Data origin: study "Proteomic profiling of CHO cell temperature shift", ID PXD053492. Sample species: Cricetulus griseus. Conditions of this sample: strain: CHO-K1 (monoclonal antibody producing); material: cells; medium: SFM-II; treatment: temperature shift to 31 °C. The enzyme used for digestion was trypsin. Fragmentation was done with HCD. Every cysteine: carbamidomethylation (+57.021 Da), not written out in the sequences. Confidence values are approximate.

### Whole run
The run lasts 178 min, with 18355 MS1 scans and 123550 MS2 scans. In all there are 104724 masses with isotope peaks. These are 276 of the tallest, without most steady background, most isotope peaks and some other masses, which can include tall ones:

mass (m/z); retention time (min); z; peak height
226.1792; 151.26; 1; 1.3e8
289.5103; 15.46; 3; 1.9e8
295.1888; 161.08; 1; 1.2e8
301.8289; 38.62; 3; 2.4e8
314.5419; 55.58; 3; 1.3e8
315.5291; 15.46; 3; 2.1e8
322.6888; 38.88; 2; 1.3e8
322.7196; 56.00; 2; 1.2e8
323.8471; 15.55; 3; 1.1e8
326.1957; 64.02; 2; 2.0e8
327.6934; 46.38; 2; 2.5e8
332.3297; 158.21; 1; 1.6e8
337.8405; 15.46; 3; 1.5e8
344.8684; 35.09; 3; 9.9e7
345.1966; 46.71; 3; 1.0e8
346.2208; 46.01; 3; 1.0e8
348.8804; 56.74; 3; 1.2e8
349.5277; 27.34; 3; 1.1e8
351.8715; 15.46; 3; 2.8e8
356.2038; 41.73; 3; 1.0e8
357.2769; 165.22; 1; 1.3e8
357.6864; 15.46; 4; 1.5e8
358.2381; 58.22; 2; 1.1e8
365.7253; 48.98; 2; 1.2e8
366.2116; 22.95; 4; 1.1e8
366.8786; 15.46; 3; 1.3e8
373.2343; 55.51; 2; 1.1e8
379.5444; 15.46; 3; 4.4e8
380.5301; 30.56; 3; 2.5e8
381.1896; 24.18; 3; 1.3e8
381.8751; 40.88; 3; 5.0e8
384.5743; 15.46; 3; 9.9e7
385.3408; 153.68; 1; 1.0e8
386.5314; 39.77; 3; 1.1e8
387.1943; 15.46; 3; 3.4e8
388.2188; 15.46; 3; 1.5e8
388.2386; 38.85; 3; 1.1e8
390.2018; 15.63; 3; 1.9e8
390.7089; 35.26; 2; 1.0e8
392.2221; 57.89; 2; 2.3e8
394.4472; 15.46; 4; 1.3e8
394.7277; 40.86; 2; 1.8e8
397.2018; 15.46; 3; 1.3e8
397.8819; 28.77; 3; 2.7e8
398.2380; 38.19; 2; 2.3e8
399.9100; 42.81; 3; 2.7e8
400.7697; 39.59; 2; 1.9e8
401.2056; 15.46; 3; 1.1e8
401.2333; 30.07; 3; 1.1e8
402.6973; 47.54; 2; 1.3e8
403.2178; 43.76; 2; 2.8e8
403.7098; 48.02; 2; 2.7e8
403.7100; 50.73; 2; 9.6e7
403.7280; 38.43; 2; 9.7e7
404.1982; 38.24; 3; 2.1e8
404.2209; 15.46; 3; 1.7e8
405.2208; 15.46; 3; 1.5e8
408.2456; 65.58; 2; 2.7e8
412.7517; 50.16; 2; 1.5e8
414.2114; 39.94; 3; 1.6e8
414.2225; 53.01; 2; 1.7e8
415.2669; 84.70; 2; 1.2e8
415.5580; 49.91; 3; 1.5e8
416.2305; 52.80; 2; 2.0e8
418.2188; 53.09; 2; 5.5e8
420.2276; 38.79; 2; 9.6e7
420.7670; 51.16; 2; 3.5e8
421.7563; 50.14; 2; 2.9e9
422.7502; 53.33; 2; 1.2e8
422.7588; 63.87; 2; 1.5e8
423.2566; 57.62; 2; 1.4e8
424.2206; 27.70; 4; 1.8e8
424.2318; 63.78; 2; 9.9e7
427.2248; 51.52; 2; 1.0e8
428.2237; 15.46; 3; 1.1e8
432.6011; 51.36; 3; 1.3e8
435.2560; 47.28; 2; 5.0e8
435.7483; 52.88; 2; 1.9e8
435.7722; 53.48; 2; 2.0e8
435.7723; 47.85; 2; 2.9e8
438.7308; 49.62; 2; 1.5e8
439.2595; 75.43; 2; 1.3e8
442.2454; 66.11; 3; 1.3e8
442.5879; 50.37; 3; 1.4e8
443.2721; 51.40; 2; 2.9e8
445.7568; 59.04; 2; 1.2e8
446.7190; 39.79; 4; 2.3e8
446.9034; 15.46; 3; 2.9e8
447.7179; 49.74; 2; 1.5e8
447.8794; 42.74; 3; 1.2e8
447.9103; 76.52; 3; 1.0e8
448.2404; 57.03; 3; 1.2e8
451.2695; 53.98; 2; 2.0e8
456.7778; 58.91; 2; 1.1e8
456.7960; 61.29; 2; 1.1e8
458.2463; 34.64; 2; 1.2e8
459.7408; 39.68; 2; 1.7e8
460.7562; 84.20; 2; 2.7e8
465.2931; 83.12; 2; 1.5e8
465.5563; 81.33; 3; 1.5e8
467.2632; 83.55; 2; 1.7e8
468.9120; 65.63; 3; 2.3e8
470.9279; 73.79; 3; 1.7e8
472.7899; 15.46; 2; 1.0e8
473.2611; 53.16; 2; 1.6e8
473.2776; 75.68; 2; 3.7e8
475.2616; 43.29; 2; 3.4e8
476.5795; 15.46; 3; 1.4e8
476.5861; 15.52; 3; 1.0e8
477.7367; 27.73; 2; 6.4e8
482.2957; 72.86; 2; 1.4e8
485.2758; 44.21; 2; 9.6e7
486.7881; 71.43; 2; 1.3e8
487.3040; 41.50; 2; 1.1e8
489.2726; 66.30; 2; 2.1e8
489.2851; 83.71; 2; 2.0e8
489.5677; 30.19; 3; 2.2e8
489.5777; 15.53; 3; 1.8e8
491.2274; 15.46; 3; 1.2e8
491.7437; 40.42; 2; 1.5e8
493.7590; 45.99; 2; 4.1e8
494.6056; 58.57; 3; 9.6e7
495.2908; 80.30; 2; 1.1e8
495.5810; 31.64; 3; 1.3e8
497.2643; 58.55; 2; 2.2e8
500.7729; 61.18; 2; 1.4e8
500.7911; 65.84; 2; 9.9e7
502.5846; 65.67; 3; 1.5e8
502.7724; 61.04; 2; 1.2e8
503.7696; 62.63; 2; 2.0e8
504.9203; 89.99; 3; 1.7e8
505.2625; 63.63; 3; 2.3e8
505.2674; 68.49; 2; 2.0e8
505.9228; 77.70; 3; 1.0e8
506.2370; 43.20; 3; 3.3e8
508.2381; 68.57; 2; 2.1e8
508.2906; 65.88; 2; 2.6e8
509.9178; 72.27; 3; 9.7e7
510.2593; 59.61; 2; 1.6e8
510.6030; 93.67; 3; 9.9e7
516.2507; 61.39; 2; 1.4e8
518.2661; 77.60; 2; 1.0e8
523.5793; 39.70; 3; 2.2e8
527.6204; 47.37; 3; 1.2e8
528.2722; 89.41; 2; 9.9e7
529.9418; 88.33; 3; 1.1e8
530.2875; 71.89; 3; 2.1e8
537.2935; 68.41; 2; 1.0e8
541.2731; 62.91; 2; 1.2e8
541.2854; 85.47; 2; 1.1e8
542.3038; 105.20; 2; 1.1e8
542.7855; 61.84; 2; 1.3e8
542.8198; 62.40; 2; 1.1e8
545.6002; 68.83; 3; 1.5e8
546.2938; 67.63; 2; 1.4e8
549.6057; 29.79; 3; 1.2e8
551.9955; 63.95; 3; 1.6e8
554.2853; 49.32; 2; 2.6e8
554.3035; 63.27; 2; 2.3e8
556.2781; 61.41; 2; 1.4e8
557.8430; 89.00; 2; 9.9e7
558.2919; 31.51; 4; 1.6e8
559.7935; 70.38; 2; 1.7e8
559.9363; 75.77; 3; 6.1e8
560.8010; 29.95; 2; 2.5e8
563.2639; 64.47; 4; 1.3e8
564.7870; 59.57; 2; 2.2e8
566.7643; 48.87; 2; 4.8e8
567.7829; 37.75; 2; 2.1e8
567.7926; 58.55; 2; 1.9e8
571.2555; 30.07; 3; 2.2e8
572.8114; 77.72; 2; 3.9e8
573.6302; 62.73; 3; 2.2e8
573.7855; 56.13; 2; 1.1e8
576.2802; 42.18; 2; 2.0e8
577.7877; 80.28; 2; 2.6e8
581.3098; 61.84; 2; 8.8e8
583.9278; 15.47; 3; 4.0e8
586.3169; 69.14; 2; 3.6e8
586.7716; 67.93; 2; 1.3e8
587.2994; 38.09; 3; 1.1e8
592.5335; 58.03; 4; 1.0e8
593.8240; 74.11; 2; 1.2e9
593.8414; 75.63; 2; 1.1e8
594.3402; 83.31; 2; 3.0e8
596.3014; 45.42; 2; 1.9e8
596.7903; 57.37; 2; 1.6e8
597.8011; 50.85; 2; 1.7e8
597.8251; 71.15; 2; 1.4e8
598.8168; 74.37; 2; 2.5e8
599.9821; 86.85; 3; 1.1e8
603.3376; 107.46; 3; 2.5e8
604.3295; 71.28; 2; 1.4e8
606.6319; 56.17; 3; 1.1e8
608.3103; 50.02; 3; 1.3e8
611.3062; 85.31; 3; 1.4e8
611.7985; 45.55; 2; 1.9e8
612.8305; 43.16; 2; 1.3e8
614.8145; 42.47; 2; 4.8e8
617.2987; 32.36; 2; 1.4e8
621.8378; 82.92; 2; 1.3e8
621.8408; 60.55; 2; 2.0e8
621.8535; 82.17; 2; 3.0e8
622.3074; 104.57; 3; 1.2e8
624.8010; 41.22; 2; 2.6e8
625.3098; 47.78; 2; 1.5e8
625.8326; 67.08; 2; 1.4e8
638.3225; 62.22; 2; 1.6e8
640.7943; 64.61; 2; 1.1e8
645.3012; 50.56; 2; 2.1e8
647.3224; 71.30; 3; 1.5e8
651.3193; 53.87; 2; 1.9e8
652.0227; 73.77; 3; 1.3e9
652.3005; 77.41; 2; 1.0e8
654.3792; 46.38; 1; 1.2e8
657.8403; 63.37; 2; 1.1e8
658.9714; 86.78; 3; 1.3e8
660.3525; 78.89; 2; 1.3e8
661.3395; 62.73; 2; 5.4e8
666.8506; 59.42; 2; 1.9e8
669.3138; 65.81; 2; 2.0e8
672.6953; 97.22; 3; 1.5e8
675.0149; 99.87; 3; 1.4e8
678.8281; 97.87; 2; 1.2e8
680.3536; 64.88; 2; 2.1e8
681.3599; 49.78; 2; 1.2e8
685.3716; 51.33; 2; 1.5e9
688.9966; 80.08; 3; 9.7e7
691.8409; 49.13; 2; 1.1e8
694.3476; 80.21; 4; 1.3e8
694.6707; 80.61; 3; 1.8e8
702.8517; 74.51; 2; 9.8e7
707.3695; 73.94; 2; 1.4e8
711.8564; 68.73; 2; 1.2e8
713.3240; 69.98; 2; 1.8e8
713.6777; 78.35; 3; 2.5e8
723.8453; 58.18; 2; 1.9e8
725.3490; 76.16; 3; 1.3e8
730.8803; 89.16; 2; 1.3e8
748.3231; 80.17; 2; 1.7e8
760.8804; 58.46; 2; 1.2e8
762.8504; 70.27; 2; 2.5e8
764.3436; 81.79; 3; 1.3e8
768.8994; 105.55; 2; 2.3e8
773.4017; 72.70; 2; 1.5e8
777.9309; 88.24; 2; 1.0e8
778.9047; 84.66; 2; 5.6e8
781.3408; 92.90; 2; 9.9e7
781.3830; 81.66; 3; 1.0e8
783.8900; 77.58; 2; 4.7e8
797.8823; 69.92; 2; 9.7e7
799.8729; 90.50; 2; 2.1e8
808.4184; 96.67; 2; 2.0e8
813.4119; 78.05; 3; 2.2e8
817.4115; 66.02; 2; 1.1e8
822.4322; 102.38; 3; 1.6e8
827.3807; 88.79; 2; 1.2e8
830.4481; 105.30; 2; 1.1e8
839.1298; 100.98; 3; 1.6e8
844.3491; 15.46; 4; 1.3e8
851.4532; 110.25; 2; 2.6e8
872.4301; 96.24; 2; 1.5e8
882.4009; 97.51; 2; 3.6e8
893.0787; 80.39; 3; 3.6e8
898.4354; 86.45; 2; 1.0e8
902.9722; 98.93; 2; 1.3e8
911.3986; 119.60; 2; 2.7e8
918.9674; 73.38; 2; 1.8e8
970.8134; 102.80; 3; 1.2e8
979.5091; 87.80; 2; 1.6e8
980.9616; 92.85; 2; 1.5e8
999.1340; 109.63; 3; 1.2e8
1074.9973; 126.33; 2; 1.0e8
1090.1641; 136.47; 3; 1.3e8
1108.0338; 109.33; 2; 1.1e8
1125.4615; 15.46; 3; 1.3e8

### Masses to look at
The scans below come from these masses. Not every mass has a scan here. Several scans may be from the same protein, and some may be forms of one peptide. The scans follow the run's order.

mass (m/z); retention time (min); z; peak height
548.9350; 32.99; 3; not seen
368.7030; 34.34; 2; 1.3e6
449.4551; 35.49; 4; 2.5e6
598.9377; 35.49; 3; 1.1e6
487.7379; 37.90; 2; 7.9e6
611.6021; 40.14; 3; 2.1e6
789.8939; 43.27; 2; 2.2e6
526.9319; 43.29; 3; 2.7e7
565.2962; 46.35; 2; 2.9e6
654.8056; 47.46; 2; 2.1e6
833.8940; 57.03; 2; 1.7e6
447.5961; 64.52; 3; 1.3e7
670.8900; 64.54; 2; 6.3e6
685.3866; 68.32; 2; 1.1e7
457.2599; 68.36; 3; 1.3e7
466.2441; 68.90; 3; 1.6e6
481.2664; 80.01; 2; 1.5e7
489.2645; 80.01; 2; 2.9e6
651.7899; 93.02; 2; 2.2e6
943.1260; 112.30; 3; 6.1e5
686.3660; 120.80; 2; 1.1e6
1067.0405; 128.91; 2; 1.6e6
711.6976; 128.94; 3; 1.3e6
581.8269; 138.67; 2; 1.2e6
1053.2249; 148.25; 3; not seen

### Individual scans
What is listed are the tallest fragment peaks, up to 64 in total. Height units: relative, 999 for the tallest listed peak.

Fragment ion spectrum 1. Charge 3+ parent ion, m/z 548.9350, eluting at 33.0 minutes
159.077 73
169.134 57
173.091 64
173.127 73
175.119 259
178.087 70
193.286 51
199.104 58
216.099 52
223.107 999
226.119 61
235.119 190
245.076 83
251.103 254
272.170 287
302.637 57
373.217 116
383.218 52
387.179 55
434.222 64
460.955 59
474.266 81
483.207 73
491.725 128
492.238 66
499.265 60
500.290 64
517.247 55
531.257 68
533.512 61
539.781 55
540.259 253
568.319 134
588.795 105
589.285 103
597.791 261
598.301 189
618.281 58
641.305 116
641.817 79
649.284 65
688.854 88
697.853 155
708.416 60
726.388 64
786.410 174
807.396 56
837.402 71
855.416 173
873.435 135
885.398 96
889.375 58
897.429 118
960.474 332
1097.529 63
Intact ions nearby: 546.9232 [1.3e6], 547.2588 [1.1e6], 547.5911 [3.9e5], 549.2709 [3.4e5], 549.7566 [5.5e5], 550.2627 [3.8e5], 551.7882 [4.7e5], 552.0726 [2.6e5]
Suggested sequence: SYISPHSSPSQTPTR [near certain]
Protein: Autophagy related 2B (Atg2b, G3HHD1)
Peak identities:
- 175.119: y1
- 373.217: y3
- 474.266: y4
- 786.410: y7
- 873.435: y8
- 960.474: y9
- 1097.529: y10
- 597.791: y11²⁺
- 641.305: y12²⁺
- 697.853: y13²⁺
- 251.103: b2
- 855.416: y8-H2O
- 540.259: y10-H2O²⁺
- 588.795: y11-H2O²⁺
- 589.285: y11-NH3²⁺
- 688.854: y13-H2O²⁺
- 223.107: a2
- 216.099: internal-SQ
- 235.119: internal-PH

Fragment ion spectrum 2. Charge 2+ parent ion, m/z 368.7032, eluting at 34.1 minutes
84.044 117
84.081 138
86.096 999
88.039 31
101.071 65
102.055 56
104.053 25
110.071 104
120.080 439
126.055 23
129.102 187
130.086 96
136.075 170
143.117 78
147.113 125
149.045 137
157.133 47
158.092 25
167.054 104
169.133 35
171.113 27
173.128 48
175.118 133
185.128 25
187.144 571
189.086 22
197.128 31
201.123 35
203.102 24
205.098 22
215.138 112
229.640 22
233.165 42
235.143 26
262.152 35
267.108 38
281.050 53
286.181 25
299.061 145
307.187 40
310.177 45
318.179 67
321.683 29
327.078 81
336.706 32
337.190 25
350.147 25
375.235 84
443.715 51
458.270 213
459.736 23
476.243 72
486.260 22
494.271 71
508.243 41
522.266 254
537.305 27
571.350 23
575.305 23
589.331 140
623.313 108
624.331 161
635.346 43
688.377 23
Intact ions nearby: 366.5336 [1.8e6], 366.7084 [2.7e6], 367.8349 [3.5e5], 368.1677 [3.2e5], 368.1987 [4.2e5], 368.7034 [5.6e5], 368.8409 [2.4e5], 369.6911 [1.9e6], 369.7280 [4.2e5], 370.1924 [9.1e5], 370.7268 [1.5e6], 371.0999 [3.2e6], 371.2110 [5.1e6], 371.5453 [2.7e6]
Suggested sequence: LFGTGGGK [very likely]
Protein: Charged multivesicular body protein 4B (Chmp4b, A0A3L7HDT3)
Peak identities:
- 147.113: y1
- 623.313: y7
- 318.179: b3
- 476.243: b5
- 129.102: y1-H2O
- 130.086: y1-NH3
- 233.165: a2
- 84.081: Imm-K-NH3
- 86.096: Imm-L/I
- 120.080: Imm-F

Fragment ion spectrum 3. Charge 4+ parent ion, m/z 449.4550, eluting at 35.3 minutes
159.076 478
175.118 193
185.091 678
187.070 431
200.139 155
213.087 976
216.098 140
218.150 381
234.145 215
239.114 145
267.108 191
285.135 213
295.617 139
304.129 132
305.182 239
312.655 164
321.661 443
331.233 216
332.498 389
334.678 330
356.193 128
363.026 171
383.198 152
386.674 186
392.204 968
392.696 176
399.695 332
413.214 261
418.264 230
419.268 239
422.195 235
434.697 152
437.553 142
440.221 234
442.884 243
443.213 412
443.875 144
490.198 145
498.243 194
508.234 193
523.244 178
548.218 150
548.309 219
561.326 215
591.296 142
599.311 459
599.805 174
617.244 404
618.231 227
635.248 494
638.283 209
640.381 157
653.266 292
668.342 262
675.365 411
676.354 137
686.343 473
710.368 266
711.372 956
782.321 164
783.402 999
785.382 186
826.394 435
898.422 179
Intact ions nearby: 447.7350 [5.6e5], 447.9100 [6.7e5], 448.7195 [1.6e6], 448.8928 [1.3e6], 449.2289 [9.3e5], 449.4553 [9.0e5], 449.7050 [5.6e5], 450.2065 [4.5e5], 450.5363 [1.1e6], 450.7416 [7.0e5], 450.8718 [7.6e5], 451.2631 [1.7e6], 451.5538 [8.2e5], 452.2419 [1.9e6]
Suggested sequence: EQHNGSFPDPSSVHEK [very likely]
Protein: Vacuole membrane protein 1 (Vmp1, A0A8C2LNA4)
Peak identities:
- 413.214: y3
- 599.311: y5
- 686.343: y6
- 783.402: y7
- 392.204: y7²⁺
- 898.422: y8
- 498.243: y9²⁺
- 332.498: y9³⁺
- 653.266: b6
- 668.342: y6-H2O
- 334.678: y6-H2O²⁺
- 383.198: y7-H2O²⁺
- 548.218: b5-H2O
- 635.248: b6-H2O
- 782.321: b7-H2O
Likely also present: FHHTFNTEIAK (3+, m/z 448.90): y2 218.150, b2 285.135, y3 331.233, b3 422.195, b4 523.244, y5 561.326, y6 675.365

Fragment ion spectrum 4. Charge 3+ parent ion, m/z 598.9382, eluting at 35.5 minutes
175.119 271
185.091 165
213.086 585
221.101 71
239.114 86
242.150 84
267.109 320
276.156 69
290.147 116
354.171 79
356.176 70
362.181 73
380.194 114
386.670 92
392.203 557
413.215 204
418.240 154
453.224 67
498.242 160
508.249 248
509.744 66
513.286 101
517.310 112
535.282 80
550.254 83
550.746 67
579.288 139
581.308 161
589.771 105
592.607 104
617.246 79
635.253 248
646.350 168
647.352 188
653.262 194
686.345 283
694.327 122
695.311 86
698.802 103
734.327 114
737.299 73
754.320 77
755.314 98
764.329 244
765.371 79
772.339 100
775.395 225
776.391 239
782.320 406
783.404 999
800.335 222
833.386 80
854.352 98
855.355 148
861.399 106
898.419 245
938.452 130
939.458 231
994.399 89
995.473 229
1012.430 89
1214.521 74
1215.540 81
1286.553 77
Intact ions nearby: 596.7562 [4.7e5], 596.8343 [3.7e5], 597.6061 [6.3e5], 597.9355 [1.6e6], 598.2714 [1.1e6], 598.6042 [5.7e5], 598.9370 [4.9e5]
Same neutral mass as scan 3, in a different charge state and at about the same time. The peaks in common include scan 3's b6, y3, y6, y7, y7²⁺, y8 and y9²⁺.
Suggested sequence: EQHNGSFPDPSSVHEK [near certain]
Protein: Vacuole membrane protein 1 (Vmp1, A0A8C2LNA4)
Peak identities:
- 276.156: y2
- 413.215: y3
- 686.345: y6
- 783.404: y7
- 392.203: y7²⁺
- 898.419: y8
- 995.473: y9
- 498.242: y9²⁺
- 833.386: y15²⁺
- 653.262: b6
- 800.335: b7
- 1012.430: b9
- 581.308: y5-H2O
- 635.253: b6-H2O
- 782.320: b7-H2O
- 994.399: b9-H2O
- 772.339: a7
- 508.249: internal-PSSVH

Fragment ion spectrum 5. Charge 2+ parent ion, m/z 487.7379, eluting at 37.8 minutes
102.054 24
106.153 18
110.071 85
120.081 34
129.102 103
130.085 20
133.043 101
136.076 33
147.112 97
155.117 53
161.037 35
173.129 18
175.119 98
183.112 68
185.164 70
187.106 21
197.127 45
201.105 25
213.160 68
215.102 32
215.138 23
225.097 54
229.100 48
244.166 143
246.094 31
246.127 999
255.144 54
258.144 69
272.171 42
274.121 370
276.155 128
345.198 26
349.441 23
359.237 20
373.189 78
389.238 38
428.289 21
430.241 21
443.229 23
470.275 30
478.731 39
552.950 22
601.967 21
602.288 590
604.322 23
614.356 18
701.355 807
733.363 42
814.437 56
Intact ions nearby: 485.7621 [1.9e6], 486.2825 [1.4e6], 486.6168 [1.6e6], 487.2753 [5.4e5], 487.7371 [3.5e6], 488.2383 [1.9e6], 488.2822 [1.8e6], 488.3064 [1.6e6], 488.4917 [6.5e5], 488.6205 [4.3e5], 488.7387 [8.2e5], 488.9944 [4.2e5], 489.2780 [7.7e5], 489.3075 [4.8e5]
Suggested sequence: CLVDGGTPR [near certain]
Protein: Intercellular adhesion molecule 1 (ICAM1, Q9ERF7)
Peak identities:
- 175.119: y1
- 272.171: y2
- 430.241: y4
- 602.288: y6
- 701.355: y7
- 814.437: y8
- 274.121: b2
- 373.189: b3
- 255.144: y2-NH3
- 133.043: a1
- 246.127: a2
- 345.198: a3
- 478.731: prec-H2O²⁺
- 185.164: internal-LV-CO
- 187.106: internal-VD-CO
- 213.160: internal-LV
- 215.102: internal-VD

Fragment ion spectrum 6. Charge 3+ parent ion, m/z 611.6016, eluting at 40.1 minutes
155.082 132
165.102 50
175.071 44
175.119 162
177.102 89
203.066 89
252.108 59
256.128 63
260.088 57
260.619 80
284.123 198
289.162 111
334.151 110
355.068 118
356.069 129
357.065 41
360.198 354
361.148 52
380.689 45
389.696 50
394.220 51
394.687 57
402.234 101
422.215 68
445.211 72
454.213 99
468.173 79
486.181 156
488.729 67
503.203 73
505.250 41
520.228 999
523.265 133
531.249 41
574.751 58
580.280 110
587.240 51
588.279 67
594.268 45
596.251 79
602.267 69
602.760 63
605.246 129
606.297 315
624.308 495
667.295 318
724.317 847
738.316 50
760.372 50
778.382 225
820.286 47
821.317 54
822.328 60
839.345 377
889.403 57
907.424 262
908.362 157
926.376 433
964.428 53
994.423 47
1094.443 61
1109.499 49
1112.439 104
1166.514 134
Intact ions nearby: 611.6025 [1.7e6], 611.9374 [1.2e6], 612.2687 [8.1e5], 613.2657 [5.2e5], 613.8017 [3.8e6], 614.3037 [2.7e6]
Suggested sequence: GLNHTTPGESDGFCANR [near certain]
Protein: Coronin (H671_7g18649, A0A061HW82)
Peak identities:
- 175.119: y1
- 289.162: y2
- 360.198: y3
- 520.228: y4
- 260.619: y4²⁺
- 667.295: y5
- 334.151: y5²⁺
- 724.317: y6
- 839.345: y7
- 926.376: y8
- 1112.439: y10
- 605.246: y11²⁺
- 422.215: b4
- 523.265: b5
- 624.308: b6
- 778.382: b8
- 389.696: b8²⁺
- 907.424: b9
- 454.213: b9²⁺
- 1166.514: b12
- 503.203: y4-NH3
- 252.108: y4-NH3²⁺
- 908.362: y8-H2O
- 596.251: y11-H2O²⁺
- 505.250: b5-H2O
- 606.297: b6-H2O
- 760.372: b8-H2O
- 380.689: b8-H2O²⁺
- 445.211: b9-H2O²⁺
- 488.729: b10-H2O²⁺
- 574.751: b12-H2O²⁺
- 394.220: a4
- 155.082: internal-PG
- 175.071: internal-SD-CO
- 203.066: internal-SD
- 256.128: internal-TPG
- 260.088: internal-SDG
- 284.123: internal-PGE
- 486.181: internal-PGESD

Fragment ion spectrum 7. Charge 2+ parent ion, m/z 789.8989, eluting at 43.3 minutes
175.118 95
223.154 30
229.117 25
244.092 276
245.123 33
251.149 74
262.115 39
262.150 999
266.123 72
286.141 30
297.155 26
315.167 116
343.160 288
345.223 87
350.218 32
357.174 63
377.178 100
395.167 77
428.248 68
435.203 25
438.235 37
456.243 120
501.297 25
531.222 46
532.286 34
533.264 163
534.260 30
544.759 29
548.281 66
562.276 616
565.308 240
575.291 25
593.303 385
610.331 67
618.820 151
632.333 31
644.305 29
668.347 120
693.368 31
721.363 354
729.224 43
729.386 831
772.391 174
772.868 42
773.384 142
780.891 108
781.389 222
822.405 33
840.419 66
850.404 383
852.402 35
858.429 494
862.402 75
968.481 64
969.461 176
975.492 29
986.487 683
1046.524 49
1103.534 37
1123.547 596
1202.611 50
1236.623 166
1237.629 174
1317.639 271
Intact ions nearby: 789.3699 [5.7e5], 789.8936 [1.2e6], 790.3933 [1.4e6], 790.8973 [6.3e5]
Suggested sequence: GGEVLHQEPVGVDSR [near certain]
Protein: Intercellular adhesion molecule 1 (ICAM1, Q9ERF7)
Peak identities:
- 175.118: y1
- 262.150: y2
- 377.178: y3
- 533.264: y5
- 632.333: y6
- 729.386: y7
- 858.429: y8
- 986.487: y9
- 1123.547: y10
- 562.276: y10²⁺
- 1236.623: y11
- 618.820: y11²⁺
- 668.347: y12²⁺
- 244.092: b3
- 343.160: b4
- 456.243: b5
- 593.303: b6
- 721.363: b7
- 850.404: b8
- 1046.524: b10
- 1202.611: b12
- 1317.639: b13
- 245.123: y2-NH3
- 840.419: y8-H2O
- 968.481: y9-H2O
- 969.461: y9-NH3
- 438.235: b5-H2O
- 575.291: b6-H2O
- 315.167: a4
- 428.248: a5
- 565.308: a6
- 693.368: a7
- 822.405: a8
- 780.891: prec-H2O²⁺
- 781.389: prec-NH3²⁺
- 223.154: internal-LH-CO
- 229.117: internal-EV
- 251.149: internal-LH
- 266.123: internal-HQ
- 286.141: internal-GEV
- 350.218: internal-VLH
- 395.167: internal-HQE
- 1237.629: y11 isotope

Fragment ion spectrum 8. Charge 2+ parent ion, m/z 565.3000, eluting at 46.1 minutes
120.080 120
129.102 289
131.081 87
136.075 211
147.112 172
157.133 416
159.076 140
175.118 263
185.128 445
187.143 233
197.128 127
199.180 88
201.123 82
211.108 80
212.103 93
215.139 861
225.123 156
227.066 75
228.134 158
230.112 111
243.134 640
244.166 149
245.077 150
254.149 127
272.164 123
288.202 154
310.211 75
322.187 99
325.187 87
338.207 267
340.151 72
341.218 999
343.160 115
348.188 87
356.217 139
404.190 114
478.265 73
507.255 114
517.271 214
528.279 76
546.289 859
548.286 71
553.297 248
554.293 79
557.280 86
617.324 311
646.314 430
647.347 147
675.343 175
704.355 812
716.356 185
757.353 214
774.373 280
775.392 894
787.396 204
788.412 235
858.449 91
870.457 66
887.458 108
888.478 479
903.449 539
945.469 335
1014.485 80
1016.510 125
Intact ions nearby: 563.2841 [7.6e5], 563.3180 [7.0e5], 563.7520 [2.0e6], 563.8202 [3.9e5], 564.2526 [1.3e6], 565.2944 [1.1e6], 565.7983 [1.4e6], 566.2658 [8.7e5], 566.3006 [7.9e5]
Suggested sequence: LASAAYPDPPK [very likely]
Protein: Tyrosine--tRNA ligase (Yars1, A0A8C2LU27)
Peak identities:
- 147.112: y1
- 244.166: y2
- 341.218: y3
- 553.297: y5
- 716.356: y6
- 787.396: y7
- 945.469: y9
- 1016.510: y10
- 185.128: b2
- 272.164: b3
- 129.102: y1-H2O
- 254.149: b3-H2O
- 325.187: b4-H2O
- 157.133: a2
- 212.103: internal-ASA-H2O
- 230.112: internal-ASA
- 136.075: Imm-Y
Likely also present: EDLQELNDR (2+, m/z 566.27): y1 175.118, b2 245.077, y3 404.190, y4 517.271, y5 646.314, y6 774.373, y7 887.458

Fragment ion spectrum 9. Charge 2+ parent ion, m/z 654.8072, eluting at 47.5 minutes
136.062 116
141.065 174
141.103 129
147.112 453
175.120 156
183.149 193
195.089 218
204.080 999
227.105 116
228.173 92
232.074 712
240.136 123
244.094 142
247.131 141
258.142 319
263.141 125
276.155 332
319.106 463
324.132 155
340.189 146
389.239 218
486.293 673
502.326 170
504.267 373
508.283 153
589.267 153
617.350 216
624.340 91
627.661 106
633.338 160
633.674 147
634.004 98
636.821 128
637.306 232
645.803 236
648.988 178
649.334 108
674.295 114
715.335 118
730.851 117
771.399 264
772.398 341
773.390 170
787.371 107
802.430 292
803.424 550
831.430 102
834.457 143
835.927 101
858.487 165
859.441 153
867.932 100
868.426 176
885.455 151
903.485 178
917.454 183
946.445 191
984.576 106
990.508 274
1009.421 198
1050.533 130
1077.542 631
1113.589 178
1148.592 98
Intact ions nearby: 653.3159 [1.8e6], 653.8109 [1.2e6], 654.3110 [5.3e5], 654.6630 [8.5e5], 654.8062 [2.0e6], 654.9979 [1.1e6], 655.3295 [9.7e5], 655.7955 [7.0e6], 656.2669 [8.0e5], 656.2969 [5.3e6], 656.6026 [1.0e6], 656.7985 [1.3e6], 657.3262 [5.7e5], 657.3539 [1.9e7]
Suggested sequence: CASSTGQLKEDL [near certain]
Protein: Inactive C-alpha-formylglycine-generating enzyme 2 (Sumf2, A0A9J7FWC9)
Peak identities:
- 247.131: y2
- 504.267: y4
- 617.350: y5
- 802.430: y7
- 903.485: y8
- 990.508: y9
- 1077.542: y10
- 1148.592: y11
- 232.074: b2
- 319.106: b3
- 589.267: b11²⁺
- 885.455: y8-H2O
- 204.080: a2
- 645.803: prec-H2O²⁺

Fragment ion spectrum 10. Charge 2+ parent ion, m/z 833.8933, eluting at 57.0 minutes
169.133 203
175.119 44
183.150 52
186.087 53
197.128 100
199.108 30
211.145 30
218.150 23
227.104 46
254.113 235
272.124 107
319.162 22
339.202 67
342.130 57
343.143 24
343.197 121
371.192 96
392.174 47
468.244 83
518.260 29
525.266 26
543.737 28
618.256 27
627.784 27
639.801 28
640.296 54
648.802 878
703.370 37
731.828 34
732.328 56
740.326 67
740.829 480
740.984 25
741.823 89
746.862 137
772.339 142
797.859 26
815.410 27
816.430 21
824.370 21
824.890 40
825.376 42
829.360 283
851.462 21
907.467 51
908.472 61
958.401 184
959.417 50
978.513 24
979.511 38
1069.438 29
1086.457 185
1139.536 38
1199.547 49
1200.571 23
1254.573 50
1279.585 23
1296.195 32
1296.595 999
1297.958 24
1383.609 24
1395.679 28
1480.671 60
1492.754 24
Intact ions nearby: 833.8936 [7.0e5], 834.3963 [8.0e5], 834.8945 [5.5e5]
Suggested sequence: SSPVPLQEGPGPEGCR [near certain]
Protein: Coronin (H671_7g18649, A0A061HW82)
Peak identities:
- 175.119: y1
- 392.174: y3
- 772.339: y7
- 829.360: y8
- 958.401: y9
- 1086.457: y10
- 543.737: y10²⁺
- 1199.547: y11
- 1296.595: y12
- 648.802: y12²⁺
- 1395.679: y13
- 746.862: y14²⁺
- 272.124: b3
- 371.192: b4
- 468.244: b5
- 1069.438: y10-NH3
- 1279.585: y12-NH3
- 639.801: y12-H2O²⁺
- 640.296: y12-NH3²⁺
- 254.113: b3-H2O
- 343.197: a4
- 824.890: prec-H2O²⁺
- 825.376: prec-NH3²⁺
- 169.133: internal-PV-CO
- 183.150: internal-PL-CO
- 197.128: internal-PV
- 199.108: internal-PE-CO
- 211.145: internal-PL
- 227.104: internal-PE
- 339.202: internal-PLQ
- 525.266: internal-PLQEG

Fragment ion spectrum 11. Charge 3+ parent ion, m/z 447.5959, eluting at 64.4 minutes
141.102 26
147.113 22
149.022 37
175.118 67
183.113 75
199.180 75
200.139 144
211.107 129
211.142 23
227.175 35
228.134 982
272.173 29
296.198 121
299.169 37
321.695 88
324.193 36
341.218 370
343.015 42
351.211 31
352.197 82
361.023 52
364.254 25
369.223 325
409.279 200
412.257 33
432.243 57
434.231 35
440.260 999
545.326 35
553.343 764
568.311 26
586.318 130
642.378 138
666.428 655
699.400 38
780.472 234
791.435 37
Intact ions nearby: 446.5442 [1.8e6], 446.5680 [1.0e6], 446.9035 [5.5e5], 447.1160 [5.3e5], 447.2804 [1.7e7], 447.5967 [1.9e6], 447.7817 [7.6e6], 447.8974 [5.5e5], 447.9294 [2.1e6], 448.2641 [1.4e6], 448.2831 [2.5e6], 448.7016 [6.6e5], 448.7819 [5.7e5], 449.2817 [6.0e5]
Suggested sequence: KTDGALLPIGEVK [very likely]
Protein: Intercellular adhesion molecule 1 (ICAM1, Q9ERF7)
Peak identities:
- 147.113: y1
- 432.243: y4
- 545.326: y5
- 642.378: y6
- 321.695: y6²⁺
- 586.318: b6
- 699.400: b7
- 568.311: b6-H2O
Likely also present: INLIAPPR (2+, m/z 447.28): y1 175.118, b2 228.134, y2 272.173, b3 341.218, y3 369.223, y4 440.260, y5 553.343, y6 666.428, y7 780.472

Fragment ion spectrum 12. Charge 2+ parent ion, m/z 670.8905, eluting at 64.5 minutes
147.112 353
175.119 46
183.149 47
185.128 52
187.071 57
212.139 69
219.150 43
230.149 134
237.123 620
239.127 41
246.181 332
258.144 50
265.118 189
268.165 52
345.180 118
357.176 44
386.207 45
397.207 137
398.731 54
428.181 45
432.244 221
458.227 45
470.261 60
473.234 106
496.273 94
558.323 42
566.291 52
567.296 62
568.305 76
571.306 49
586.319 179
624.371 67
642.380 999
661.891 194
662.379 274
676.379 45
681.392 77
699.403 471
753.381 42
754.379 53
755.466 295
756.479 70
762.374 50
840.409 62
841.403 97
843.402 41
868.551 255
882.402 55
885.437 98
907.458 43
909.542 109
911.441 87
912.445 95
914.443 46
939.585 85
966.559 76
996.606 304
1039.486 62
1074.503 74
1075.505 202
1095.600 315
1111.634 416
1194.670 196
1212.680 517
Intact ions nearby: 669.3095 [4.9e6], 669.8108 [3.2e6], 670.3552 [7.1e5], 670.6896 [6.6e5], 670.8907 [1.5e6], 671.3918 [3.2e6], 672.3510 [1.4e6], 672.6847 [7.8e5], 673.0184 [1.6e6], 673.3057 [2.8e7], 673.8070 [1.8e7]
Same neutral mass as scan 11, at another charge and at about the same time. Shared peaks include that scan's b6, b7, y1, y4 and y6.
Suggested sequence: KTDGALLPIGEVK [near certain]
Protein: Intercellular adhesion molecule 1 (ICAM1, Q9ERF7)
Peak identities:
- 147.112: y1
- 246.181: y2
- 432.244: y4
- 642.380: y6
- 755.466: y7
- 868.551: y8
- 939.585: y9
- 996.606: y10
- 1111.634: y11
- 1212.680: y12
- 230.149: b2
- 473.234: b5
- 586.319: b6
- 699.403: b7
- 398.731: b8²⁺
- 909.542: b9
- 966.559: b10
- 1095.600: b11
- 1194.670: b12
- 624.371: y6-H2O
- 212.139: b2-H2O
- 568.305: b6-H2O
- 681.392: b7-H2O
- 558.323: a6
- 661.891: prec-H2O²⁺
- 662.379: prec-NH3²⁺
- 185.128: internal-AL
- 187.071: internal-GE
- 268.165: internal-PIG
- 357.176: internal-DGAL
- 397.207: internal-PIGE
- 496.273: internal-PIGEV

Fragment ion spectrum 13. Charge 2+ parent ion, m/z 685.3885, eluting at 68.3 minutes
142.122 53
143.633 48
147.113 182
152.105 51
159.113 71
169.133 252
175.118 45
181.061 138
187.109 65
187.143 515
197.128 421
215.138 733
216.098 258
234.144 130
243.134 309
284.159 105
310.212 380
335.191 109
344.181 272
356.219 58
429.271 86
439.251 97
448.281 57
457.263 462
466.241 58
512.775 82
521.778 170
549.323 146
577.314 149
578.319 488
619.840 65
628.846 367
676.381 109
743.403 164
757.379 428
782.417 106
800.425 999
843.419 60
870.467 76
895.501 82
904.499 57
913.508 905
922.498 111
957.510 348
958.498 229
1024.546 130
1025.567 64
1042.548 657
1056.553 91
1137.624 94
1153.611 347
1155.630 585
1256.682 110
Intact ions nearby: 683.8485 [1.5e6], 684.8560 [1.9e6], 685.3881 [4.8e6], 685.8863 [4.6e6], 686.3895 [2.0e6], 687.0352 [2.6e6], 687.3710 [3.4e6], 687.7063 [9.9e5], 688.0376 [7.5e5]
Suggested sequence: ITLELGGHTLTSK [near certain]
Protein: Intercellular adhesion molecule 1 (ICAM1, Q9ERF7)
Peak identities:
- 147.113: y1
- 234.144: y2
- 335.191: y3
- 549.323: y5
- 743.403: y7
- 800.425: y8
- 913.508: y9
- 1042.548: y10
- 521.778: y10²⁺
- 1155.630: y11
- 578.319: y11²⁺
- 1256.682: y12
- 628.846: y12²⁺
- 215.138: b2
- 457.263: b4
- 922.498: b9
- 782.417: y8-H2O
- 895.501: y9-H2O
- 1024.546: y10-H2O
- 512.775: y10-H2O²⁺
- 1137.624: y11-H2O
- 619.840: y12-H2O²⁺
- 197.128: b2-H2O
- 310.212: b3-H2O
- 439.251: b4-H2O
- 187.143: a2
- 429.271: a4
- 676.381: prec-H2O²⁺
- 243.134: internal-LE
- 344.181: internal-TLE
- 356.219: internal-LEL

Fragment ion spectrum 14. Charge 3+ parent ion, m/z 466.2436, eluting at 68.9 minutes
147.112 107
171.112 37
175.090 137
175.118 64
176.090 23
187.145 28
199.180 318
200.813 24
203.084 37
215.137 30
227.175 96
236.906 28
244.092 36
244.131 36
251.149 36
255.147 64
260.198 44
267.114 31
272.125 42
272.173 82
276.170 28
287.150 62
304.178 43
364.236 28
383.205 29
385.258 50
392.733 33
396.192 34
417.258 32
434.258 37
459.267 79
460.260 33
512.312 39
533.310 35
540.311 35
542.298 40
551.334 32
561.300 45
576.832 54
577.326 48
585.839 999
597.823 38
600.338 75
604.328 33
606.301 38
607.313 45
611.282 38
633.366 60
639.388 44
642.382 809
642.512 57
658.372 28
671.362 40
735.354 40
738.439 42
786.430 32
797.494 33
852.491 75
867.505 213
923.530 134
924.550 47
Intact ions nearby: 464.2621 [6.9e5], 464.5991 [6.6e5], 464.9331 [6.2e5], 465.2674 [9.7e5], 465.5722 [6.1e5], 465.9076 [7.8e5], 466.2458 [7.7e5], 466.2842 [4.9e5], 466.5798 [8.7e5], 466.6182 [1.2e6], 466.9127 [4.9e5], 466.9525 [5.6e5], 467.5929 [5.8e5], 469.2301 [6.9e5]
Suggested sequence: MADGVANVEHILK [very likely]
Protein: 5'-nucleotidase (Nt5c3a, A0A8C2M119)
Peak identities:
- 147.112: y1
- 260.198: y2
- 187.145: y3²⁺
- 639.388: y5
- 738.439: y6
- 852.491: y7
- 923.530: y8
- 540.311: y10²⁺
- 597.823: y11²⁺
- 203.084: b2
- 175.090: a2

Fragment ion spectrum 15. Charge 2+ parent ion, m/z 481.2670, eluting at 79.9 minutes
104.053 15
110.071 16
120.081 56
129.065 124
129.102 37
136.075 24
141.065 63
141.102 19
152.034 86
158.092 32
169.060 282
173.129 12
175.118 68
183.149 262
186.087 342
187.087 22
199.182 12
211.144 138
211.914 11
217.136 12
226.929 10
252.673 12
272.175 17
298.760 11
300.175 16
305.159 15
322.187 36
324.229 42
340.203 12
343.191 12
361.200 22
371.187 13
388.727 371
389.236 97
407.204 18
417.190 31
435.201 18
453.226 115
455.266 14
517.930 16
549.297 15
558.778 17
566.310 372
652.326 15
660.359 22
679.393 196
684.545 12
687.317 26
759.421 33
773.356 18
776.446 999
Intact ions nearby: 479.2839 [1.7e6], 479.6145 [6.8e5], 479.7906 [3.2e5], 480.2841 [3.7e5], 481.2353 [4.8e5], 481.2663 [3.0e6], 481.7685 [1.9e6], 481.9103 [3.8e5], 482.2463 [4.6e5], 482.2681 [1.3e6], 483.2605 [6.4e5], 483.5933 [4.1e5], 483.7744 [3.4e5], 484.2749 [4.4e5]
Suggested sequence: GQPLLMFR [near certain]
Protein: D-3-phosphoglycerate dehydrogenase (Phgdh, G3HP75)
Peak identities:
- 175.118: y1
- 322.187: y2
- 453.226: y3
- 566.310: y4
- 679.393: y5
- 340.203: y5²⁺
- 776.446: y6
- 388.727: y6²⁺
- 186.087: b2
- 305.159: y2-NH3
- 759.421: y6-NH3
- 169.060: b2-NH3
- 158.092: a2
- 183.149: internal-PL-CO
- 211.144: internal-PL
- 324.229: internal-PLL
- 455.266: internal-PLLM
- 104.053: Imm-M
- 120.081: Imm-F

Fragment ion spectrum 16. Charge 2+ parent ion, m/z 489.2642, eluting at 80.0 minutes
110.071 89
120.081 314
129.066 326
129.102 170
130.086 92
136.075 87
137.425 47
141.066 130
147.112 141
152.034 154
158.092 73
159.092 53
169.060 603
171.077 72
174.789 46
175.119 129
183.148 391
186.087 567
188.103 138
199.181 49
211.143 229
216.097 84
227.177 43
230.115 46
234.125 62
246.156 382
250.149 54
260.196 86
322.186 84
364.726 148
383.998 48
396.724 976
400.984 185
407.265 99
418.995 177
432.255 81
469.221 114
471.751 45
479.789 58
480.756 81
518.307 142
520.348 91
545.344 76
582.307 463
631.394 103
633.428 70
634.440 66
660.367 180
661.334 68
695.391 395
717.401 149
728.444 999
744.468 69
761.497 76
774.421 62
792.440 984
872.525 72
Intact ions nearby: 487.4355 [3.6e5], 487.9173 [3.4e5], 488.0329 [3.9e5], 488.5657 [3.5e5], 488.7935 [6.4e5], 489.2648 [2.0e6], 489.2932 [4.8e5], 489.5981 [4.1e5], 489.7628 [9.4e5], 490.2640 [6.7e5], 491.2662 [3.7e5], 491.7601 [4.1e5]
Relative to scan 15, this peptide measures about 15.99 Da heavier. Recurring here: scan 15's b2, y1 and y2. Shifted by that mass, divided by the ion's charge: scan 15's y3 to 469.221, y4 to 582.307, y5 to 695.391, y6 to 792.440, y6²⁺ to 396.724.
Suggested sequence: GQPLLM[Oxidation]FR [near certain]
Protein: D-3-phosphoglycerate dehydrogenase (Phgdh, G3HP75)
Peak identities:
- 175.119: y1
- 322.186: y2
- 469.221: y3
- 582.307: y4
- 695.391: y5
- 792.440: y6
- 396.724: y6²⁺
- 186.087: b2
- 518.307: y4-CH4SO
- 631.394: y5-CH4SO
- 728.444: y6-CH4SO
- 364.726: y6-CH4SO²⁺
- 169.060: b2-NH3
- 158.092: a2
- 480.756: prec-NH3²⁺
- 183.148: internal-PL-CO
- 199.181: internal-LL-CO
- 211.143: internal-PL
- 227.177: internal-LL
- 120.081: Imm-F

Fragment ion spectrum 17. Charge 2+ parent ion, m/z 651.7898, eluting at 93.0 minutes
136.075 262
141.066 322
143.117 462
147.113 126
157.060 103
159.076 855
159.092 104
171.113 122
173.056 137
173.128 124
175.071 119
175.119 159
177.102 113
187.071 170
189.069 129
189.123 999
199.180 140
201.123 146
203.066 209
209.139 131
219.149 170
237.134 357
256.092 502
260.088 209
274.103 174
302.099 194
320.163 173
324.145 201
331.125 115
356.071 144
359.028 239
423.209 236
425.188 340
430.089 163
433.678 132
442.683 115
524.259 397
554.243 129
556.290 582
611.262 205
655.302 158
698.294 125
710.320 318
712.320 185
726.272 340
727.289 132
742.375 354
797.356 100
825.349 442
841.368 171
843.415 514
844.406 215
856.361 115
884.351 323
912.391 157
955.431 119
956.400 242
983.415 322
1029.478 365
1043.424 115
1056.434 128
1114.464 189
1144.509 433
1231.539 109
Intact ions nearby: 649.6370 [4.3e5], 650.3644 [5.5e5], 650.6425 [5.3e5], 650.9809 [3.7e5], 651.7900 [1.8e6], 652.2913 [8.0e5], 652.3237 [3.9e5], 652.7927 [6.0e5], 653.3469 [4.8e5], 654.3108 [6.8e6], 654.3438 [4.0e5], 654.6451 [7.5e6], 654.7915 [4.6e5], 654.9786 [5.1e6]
Suggested sequence: ASDGETWHVMGL [near certain]
Protein: D-3-phosphoglycerate dehydrogenase (Phgdh, G3HP75)
Peak identities:
- 189.123: y2
- 320.163: y3
- 556.290: y5
- 742.375: y6
- 843.415: y7
- 1029.478: y9
- 1144.509: y10
- 1231.539: y11
- 159.076: b2
- 274.103: b3
- 331.125: b4
- 884.351: b8
- 442.683: b8²⁺
- 983.415: b9
- 1114.464: b10
- 171.113: y2-H2O
- 141.066: b2-H2O
- 256.092: b3-H2O
- 433.678: b8-H2O²⁺
- 856.361: a8
- 955.431: a9
- 173.056: internal-DG
- 175.071: internal-SD-CO
- 187.071: internal-GE
- 189.069: internal-MG
- 203.066: internal-SD
- 209.139: internal-HV-CO
- 237.134: internal-HV
- 260.088: internal-SDG
- 302.099: internal-DGE
- 324.145: internal-WH
- 524.259: internal-TWHV
- 159.092: Imm-W

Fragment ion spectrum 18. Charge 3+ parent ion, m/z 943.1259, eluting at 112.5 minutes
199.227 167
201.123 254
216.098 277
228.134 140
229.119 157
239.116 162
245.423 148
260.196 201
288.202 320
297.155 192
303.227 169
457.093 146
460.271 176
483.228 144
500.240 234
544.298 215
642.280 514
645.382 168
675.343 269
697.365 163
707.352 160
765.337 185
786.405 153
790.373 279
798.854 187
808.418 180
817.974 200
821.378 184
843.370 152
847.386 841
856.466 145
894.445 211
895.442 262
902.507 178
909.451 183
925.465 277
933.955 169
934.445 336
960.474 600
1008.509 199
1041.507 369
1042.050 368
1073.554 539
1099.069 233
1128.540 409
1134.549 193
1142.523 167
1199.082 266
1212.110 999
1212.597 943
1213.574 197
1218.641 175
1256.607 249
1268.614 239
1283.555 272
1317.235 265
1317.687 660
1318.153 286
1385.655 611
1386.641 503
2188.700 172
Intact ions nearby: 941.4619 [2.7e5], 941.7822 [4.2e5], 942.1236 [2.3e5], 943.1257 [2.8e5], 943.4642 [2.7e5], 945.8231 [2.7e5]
Suggested sequence: NTDYFSELKDNSNIILLGDSQGDLR [very likely]
Protein: 5'-nucleotidase (Nt5c3a, A0A8C2M119)
Peak identities:
- 288.202: y2
- 675.343: y6
- 790.373: y7
- 847.386: y8
- 960.474: y9
- 1073.554: y10
- 216.098: b2
- 821.378: b14²⁺
- 934.445: b16²⁺
- 1042.050: y19-NH3²⁺
- 925.465: b16-H2O²⁺
Likely also present: NATNVEQSFMTMAAEIK (2+, m/z 942.94): y2 260.196, y8 894.445, y9 1041.507, y10 1128.540, y11 1256.607

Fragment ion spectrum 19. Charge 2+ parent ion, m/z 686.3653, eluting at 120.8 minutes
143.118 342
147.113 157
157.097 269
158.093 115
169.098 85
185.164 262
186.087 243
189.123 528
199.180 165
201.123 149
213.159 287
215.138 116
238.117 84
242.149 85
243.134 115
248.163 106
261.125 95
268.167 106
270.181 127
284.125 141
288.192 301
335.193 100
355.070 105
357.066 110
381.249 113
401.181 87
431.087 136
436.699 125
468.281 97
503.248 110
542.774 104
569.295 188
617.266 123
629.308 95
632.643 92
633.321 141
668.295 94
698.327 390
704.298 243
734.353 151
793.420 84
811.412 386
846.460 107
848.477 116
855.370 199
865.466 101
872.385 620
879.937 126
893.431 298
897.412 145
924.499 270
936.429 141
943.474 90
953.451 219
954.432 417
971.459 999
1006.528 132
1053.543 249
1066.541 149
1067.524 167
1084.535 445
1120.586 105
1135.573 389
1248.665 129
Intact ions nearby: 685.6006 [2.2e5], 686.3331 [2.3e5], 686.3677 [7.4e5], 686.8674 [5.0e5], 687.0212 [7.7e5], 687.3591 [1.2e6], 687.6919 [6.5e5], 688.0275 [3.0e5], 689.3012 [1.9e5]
Suggested sequence: NAGTCLSPAVIVGL [near certain]
Protein: D-3-phosphoglycerate dehydrogenase (Phgdh, G3HP75)
Peak identities:
- 189.123: y2
- 288.192: y3
- 186.087: b2
- 617.266: b6
- 704.298: b7
- 872.385: b9
- 971.459: b10
- 1084.535: b11
- 270.181: y3-H2O
- 855.370: b9-NH3
- 953.451: b10-H2O
- 954.432: b10-NH3
- 1066.541: b11-H2O
- 1067.524: b11-NH3
- 158.093: a2
- 381.249: internal-PAVI

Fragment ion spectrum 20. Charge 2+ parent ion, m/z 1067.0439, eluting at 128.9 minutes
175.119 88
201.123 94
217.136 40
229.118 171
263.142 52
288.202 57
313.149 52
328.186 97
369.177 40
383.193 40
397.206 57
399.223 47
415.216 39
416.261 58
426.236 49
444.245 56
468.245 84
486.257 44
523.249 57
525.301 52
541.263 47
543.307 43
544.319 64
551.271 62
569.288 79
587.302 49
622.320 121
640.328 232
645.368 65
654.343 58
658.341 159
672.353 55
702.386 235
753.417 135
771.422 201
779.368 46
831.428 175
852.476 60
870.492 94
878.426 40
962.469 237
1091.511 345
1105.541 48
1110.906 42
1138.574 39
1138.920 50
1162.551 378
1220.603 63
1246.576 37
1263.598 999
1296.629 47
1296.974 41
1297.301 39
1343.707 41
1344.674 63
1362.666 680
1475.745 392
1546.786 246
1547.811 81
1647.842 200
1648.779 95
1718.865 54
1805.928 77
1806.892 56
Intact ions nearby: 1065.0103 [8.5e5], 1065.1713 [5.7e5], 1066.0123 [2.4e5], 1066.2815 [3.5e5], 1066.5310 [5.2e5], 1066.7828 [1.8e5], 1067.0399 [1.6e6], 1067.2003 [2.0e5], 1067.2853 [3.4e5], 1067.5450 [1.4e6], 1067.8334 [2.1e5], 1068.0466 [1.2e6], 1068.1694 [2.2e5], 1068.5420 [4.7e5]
Suggested sequence: DLVSATALVTAEMEGTQQLR [near certain]
Protein: Intercellular adhesion molecule 1 (ICAM1, Q9ERF7)
Peak identities:
- 175.119: y1
- 288.202: y2
- 416.261: y3
- 544.319: y4
- 645.368: y5
- 702.386: y6
- 831.428: y7
- 962.469: y8
- 1091.511: y9
- 1162.551: y10
- 1263.598: y11
- 1362.666: y12
- 1475.745: y13
- 1546.786: y14
- 1647.842: y15
- 1718.865: y16
- 229.118: b2
- 328.186: b3
- 415.216: b4
- 486.257: b5
- 587.302: b6
- 658.341: b7
- 771.422: b8
- 870.492: b9
- 1246.576: y11-NH3
- 397.206: b4-H2O
- 468.245: b5-H2O
- 569.288: b6-H2O
- 640.328: b7-H2O
- 753.417: b8-H2O
- 852.476: b9-H2O
- 201.123: a2

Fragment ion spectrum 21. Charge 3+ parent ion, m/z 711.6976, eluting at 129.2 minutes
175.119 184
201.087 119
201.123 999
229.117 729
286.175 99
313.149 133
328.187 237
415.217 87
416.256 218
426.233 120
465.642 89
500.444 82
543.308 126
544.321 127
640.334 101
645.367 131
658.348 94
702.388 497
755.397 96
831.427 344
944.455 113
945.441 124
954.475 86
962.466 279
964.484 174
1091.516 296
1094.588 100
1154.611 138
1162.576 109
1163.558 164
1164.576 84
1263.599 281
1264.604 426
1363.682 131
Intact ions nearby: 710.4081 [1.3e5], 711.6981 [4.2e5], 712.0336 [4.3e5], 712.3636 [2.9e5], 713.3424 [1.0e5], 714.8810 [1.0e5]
The same neutral mass as scan 20, at another charge and at about the same time. Shared peaks include scan 20's y3, y4, y5, y6, y7, y8, y9 and y11.
Suggested sequence: DLVSATALVTAEMEGTQQLR [near certain]
Protein: Intercellular adhesion molecule 1 (ICAM1, Q9ERF7)
Peak identities:
- 175.119: y1
- 416.256: y3
- 544.321: y4
- 645.367: y5
- 702.388: y6
- 831.427: y7
- 962.466: y8
- 1091.516: y9
- 1263.599: y11
- 229.117: b2
- 328.187: b3
- 415.217: b4
- 658.348: b7
- 944.455: y8-H2O
- 945.441: y8-NH3
- 640.334: b7-H2O
- 201.123: a2
- 201.087: internal-AE
- 286.175: internal-TAL
- 1264.604: y11 isotope

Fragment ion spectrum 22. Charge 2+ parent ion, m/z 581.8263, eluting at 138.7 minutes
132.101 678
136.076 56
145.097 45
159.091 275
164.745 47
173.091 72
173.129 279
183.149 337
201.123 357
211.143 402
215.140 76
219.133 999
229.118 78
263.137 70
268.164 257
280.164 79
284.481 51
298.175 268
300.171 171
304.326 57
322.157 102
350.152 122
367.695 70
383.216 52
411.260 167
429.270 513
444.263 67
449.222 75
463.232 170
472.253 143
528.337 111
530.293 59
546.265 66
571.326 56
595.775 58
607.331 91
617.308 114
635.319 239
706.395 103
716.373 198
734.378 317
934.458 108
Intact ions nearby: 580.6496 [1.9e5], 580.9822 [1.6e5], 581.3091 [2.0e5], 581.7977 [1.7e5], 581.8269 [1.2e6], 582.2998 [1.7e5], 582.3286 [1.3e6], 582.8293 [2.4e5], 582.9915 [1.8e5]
Suggested sequence: ATLWYVPLSL [near certain]
Protein: Cytosolic acyl coenzyme A thioester hydrolase (Acot7, A0A8C2LKR1)
Peak identities:
- 132.101: y1
- 219.133: y2
- 429.270: y4
- 528.337: y5
- 173.091: b2
- 472.253: b4
- 635.319: b5
- 734.378: b6
- 201.123: y2-H2O
- 411.260: y4-H2O
- 268.164: b3-H2O
- 617.308: b5-H2O
- 716.373: b6-H2O
- 145.097: a2
- 706.395: a6
- 183.149: internal-PL-CO
- 211.143: internal-PL
- 215.140: internal-TL
- 263.137: internal-YV
- 280.164: internal-PLS-H2O
- 298.175: internal-PLS
- 300.171: internal-LW
- 463.232: internal-LWY
- 546.265: internal-WYVP
- 136.076: Imm-Y
- 159.091: Imm-W

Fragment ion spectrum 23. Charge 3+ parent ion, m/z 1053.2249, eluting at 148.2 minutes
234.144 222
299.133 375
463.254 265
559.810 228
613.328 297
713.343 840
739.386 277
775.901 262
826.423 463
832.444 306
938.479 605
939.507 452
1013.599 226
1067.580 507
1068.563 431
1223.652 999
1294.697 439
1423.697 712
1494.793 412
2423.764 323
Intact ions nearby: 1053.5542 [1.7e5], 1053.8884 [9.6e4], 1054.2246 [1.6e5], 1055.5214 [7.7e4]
Suggested sequence: AQPSNPVMLPTMIGLLAEAGVQLLSYQTSK [very likely]
Protein: D-3-phosphoglycerate dehydrogenase (Phgdh, G3HP75)
Peak identities:
- 234.144: y2
- 463.254: y4
- 713.343: y6
- 826.423: y7
- 939.507: y8
- 1067.580: y9
- 1223.652: y11
- 1294.697: y12
- 1494.793: y14
- 938.479: b9
- 739.386: y14-NH3²⁺
- 299.133: internal-PSN

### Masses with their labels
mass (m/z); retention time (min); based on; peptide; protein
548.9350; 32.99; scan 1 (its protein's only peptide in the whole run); SYISPHSSPSQTPTR; Atg2b (rests on one peptide)
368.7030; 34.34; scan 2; LFGTGGGK; Chmp4b
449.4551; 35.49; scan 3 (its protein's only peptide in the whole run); EQHNGSFPDPSSVHEK; Vmp1 (rests on one peptide)
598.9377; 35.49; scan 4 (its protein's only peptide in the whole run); EQHNGSFPDPSSVHEK; Vmp1 (rests on one peptide)
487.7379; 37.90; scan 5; CLVDGGTPR; ICAM1
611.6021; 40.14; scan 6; GLNHTTPGESDGFCANR; Coronin (A0A061HW82)
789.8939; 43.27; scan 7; GGEVLHQEPVGVDSR; ICAM1
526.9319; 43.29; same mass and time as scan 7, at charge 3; GGEVLHQEPVGVDSR; ICAM1
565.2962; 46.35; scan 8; LASAAYPDPPK; Yars1
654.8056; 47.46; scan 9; CASSTGQLKEDL; Sumf2
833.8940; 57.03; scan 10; SSPVPLQEGPGPEGCR; Coronin (A0A061HW82)
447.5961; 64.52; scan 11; KTDGALLPIGEVK; ICAM1
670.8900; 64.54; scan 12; KTDGALLPIGEVK; ICAM1
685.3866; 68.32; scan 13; ITLELGGHTLTSK; ICAM1
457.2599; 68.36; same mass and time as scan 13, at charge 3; ITLELGGHTLTSK; ICAM1
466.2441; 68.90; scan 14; MADGVANVEHILK; Nt5c3a
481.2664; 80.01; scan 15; GQPLLMFR; Phgdh
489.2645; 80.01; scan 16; GQPLLM[Oxidation]FR; Phgdh
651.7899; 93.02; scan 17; ASDGETWHVMGL; Phgdh
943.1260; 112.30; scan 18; NTDYFSELKDNSNIILLGDSQGDLR; Nt5c3a
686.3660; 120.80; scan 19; NAGTCLSPAVIVGL; Phgdh
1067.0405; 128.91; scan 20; DLVSATALVTAEMEGTQQLR; ICAM1
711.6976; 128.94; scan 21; DLVSATALVTAEMEGTQQLR; ICAM1
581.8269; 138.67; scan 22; ATLWYVPLSL; Acot7
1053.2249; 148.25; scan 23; AQPSNPVMLPTMIGLLAEAGVQLLSYQTSK; Phgdh

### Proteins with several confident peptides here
- Scans 5, 7, 11, 12, 13, 20 and 21: 5 peptides of Intercellular adhesion molecule 1 (ICAM1, Q9ERF7). These scans cover residues 134-142, 152-166, 252-264, 270-289 and 430-442 of its 527 residues.
- Scans 6 and 10: 2 peptides of Coronin (H671_7g18649, A0A061HW82). These scans cover residues 511-527 and 687-702 of its 1067 residues.
- Scans 14 and 18: 2 peptides of 5'-nucleotidase (Nt5c3a, A0A8C2M119). These scans cover residues 254-291 of its 331 residues.
- Scans 15, 16, 17, 19 and 23: 4 peptides of D-3-phosphoglycerate dehydrogenase (Phgdh, G3HP75). These scans cover residues 365-378 and 462-511 of its 533 residues.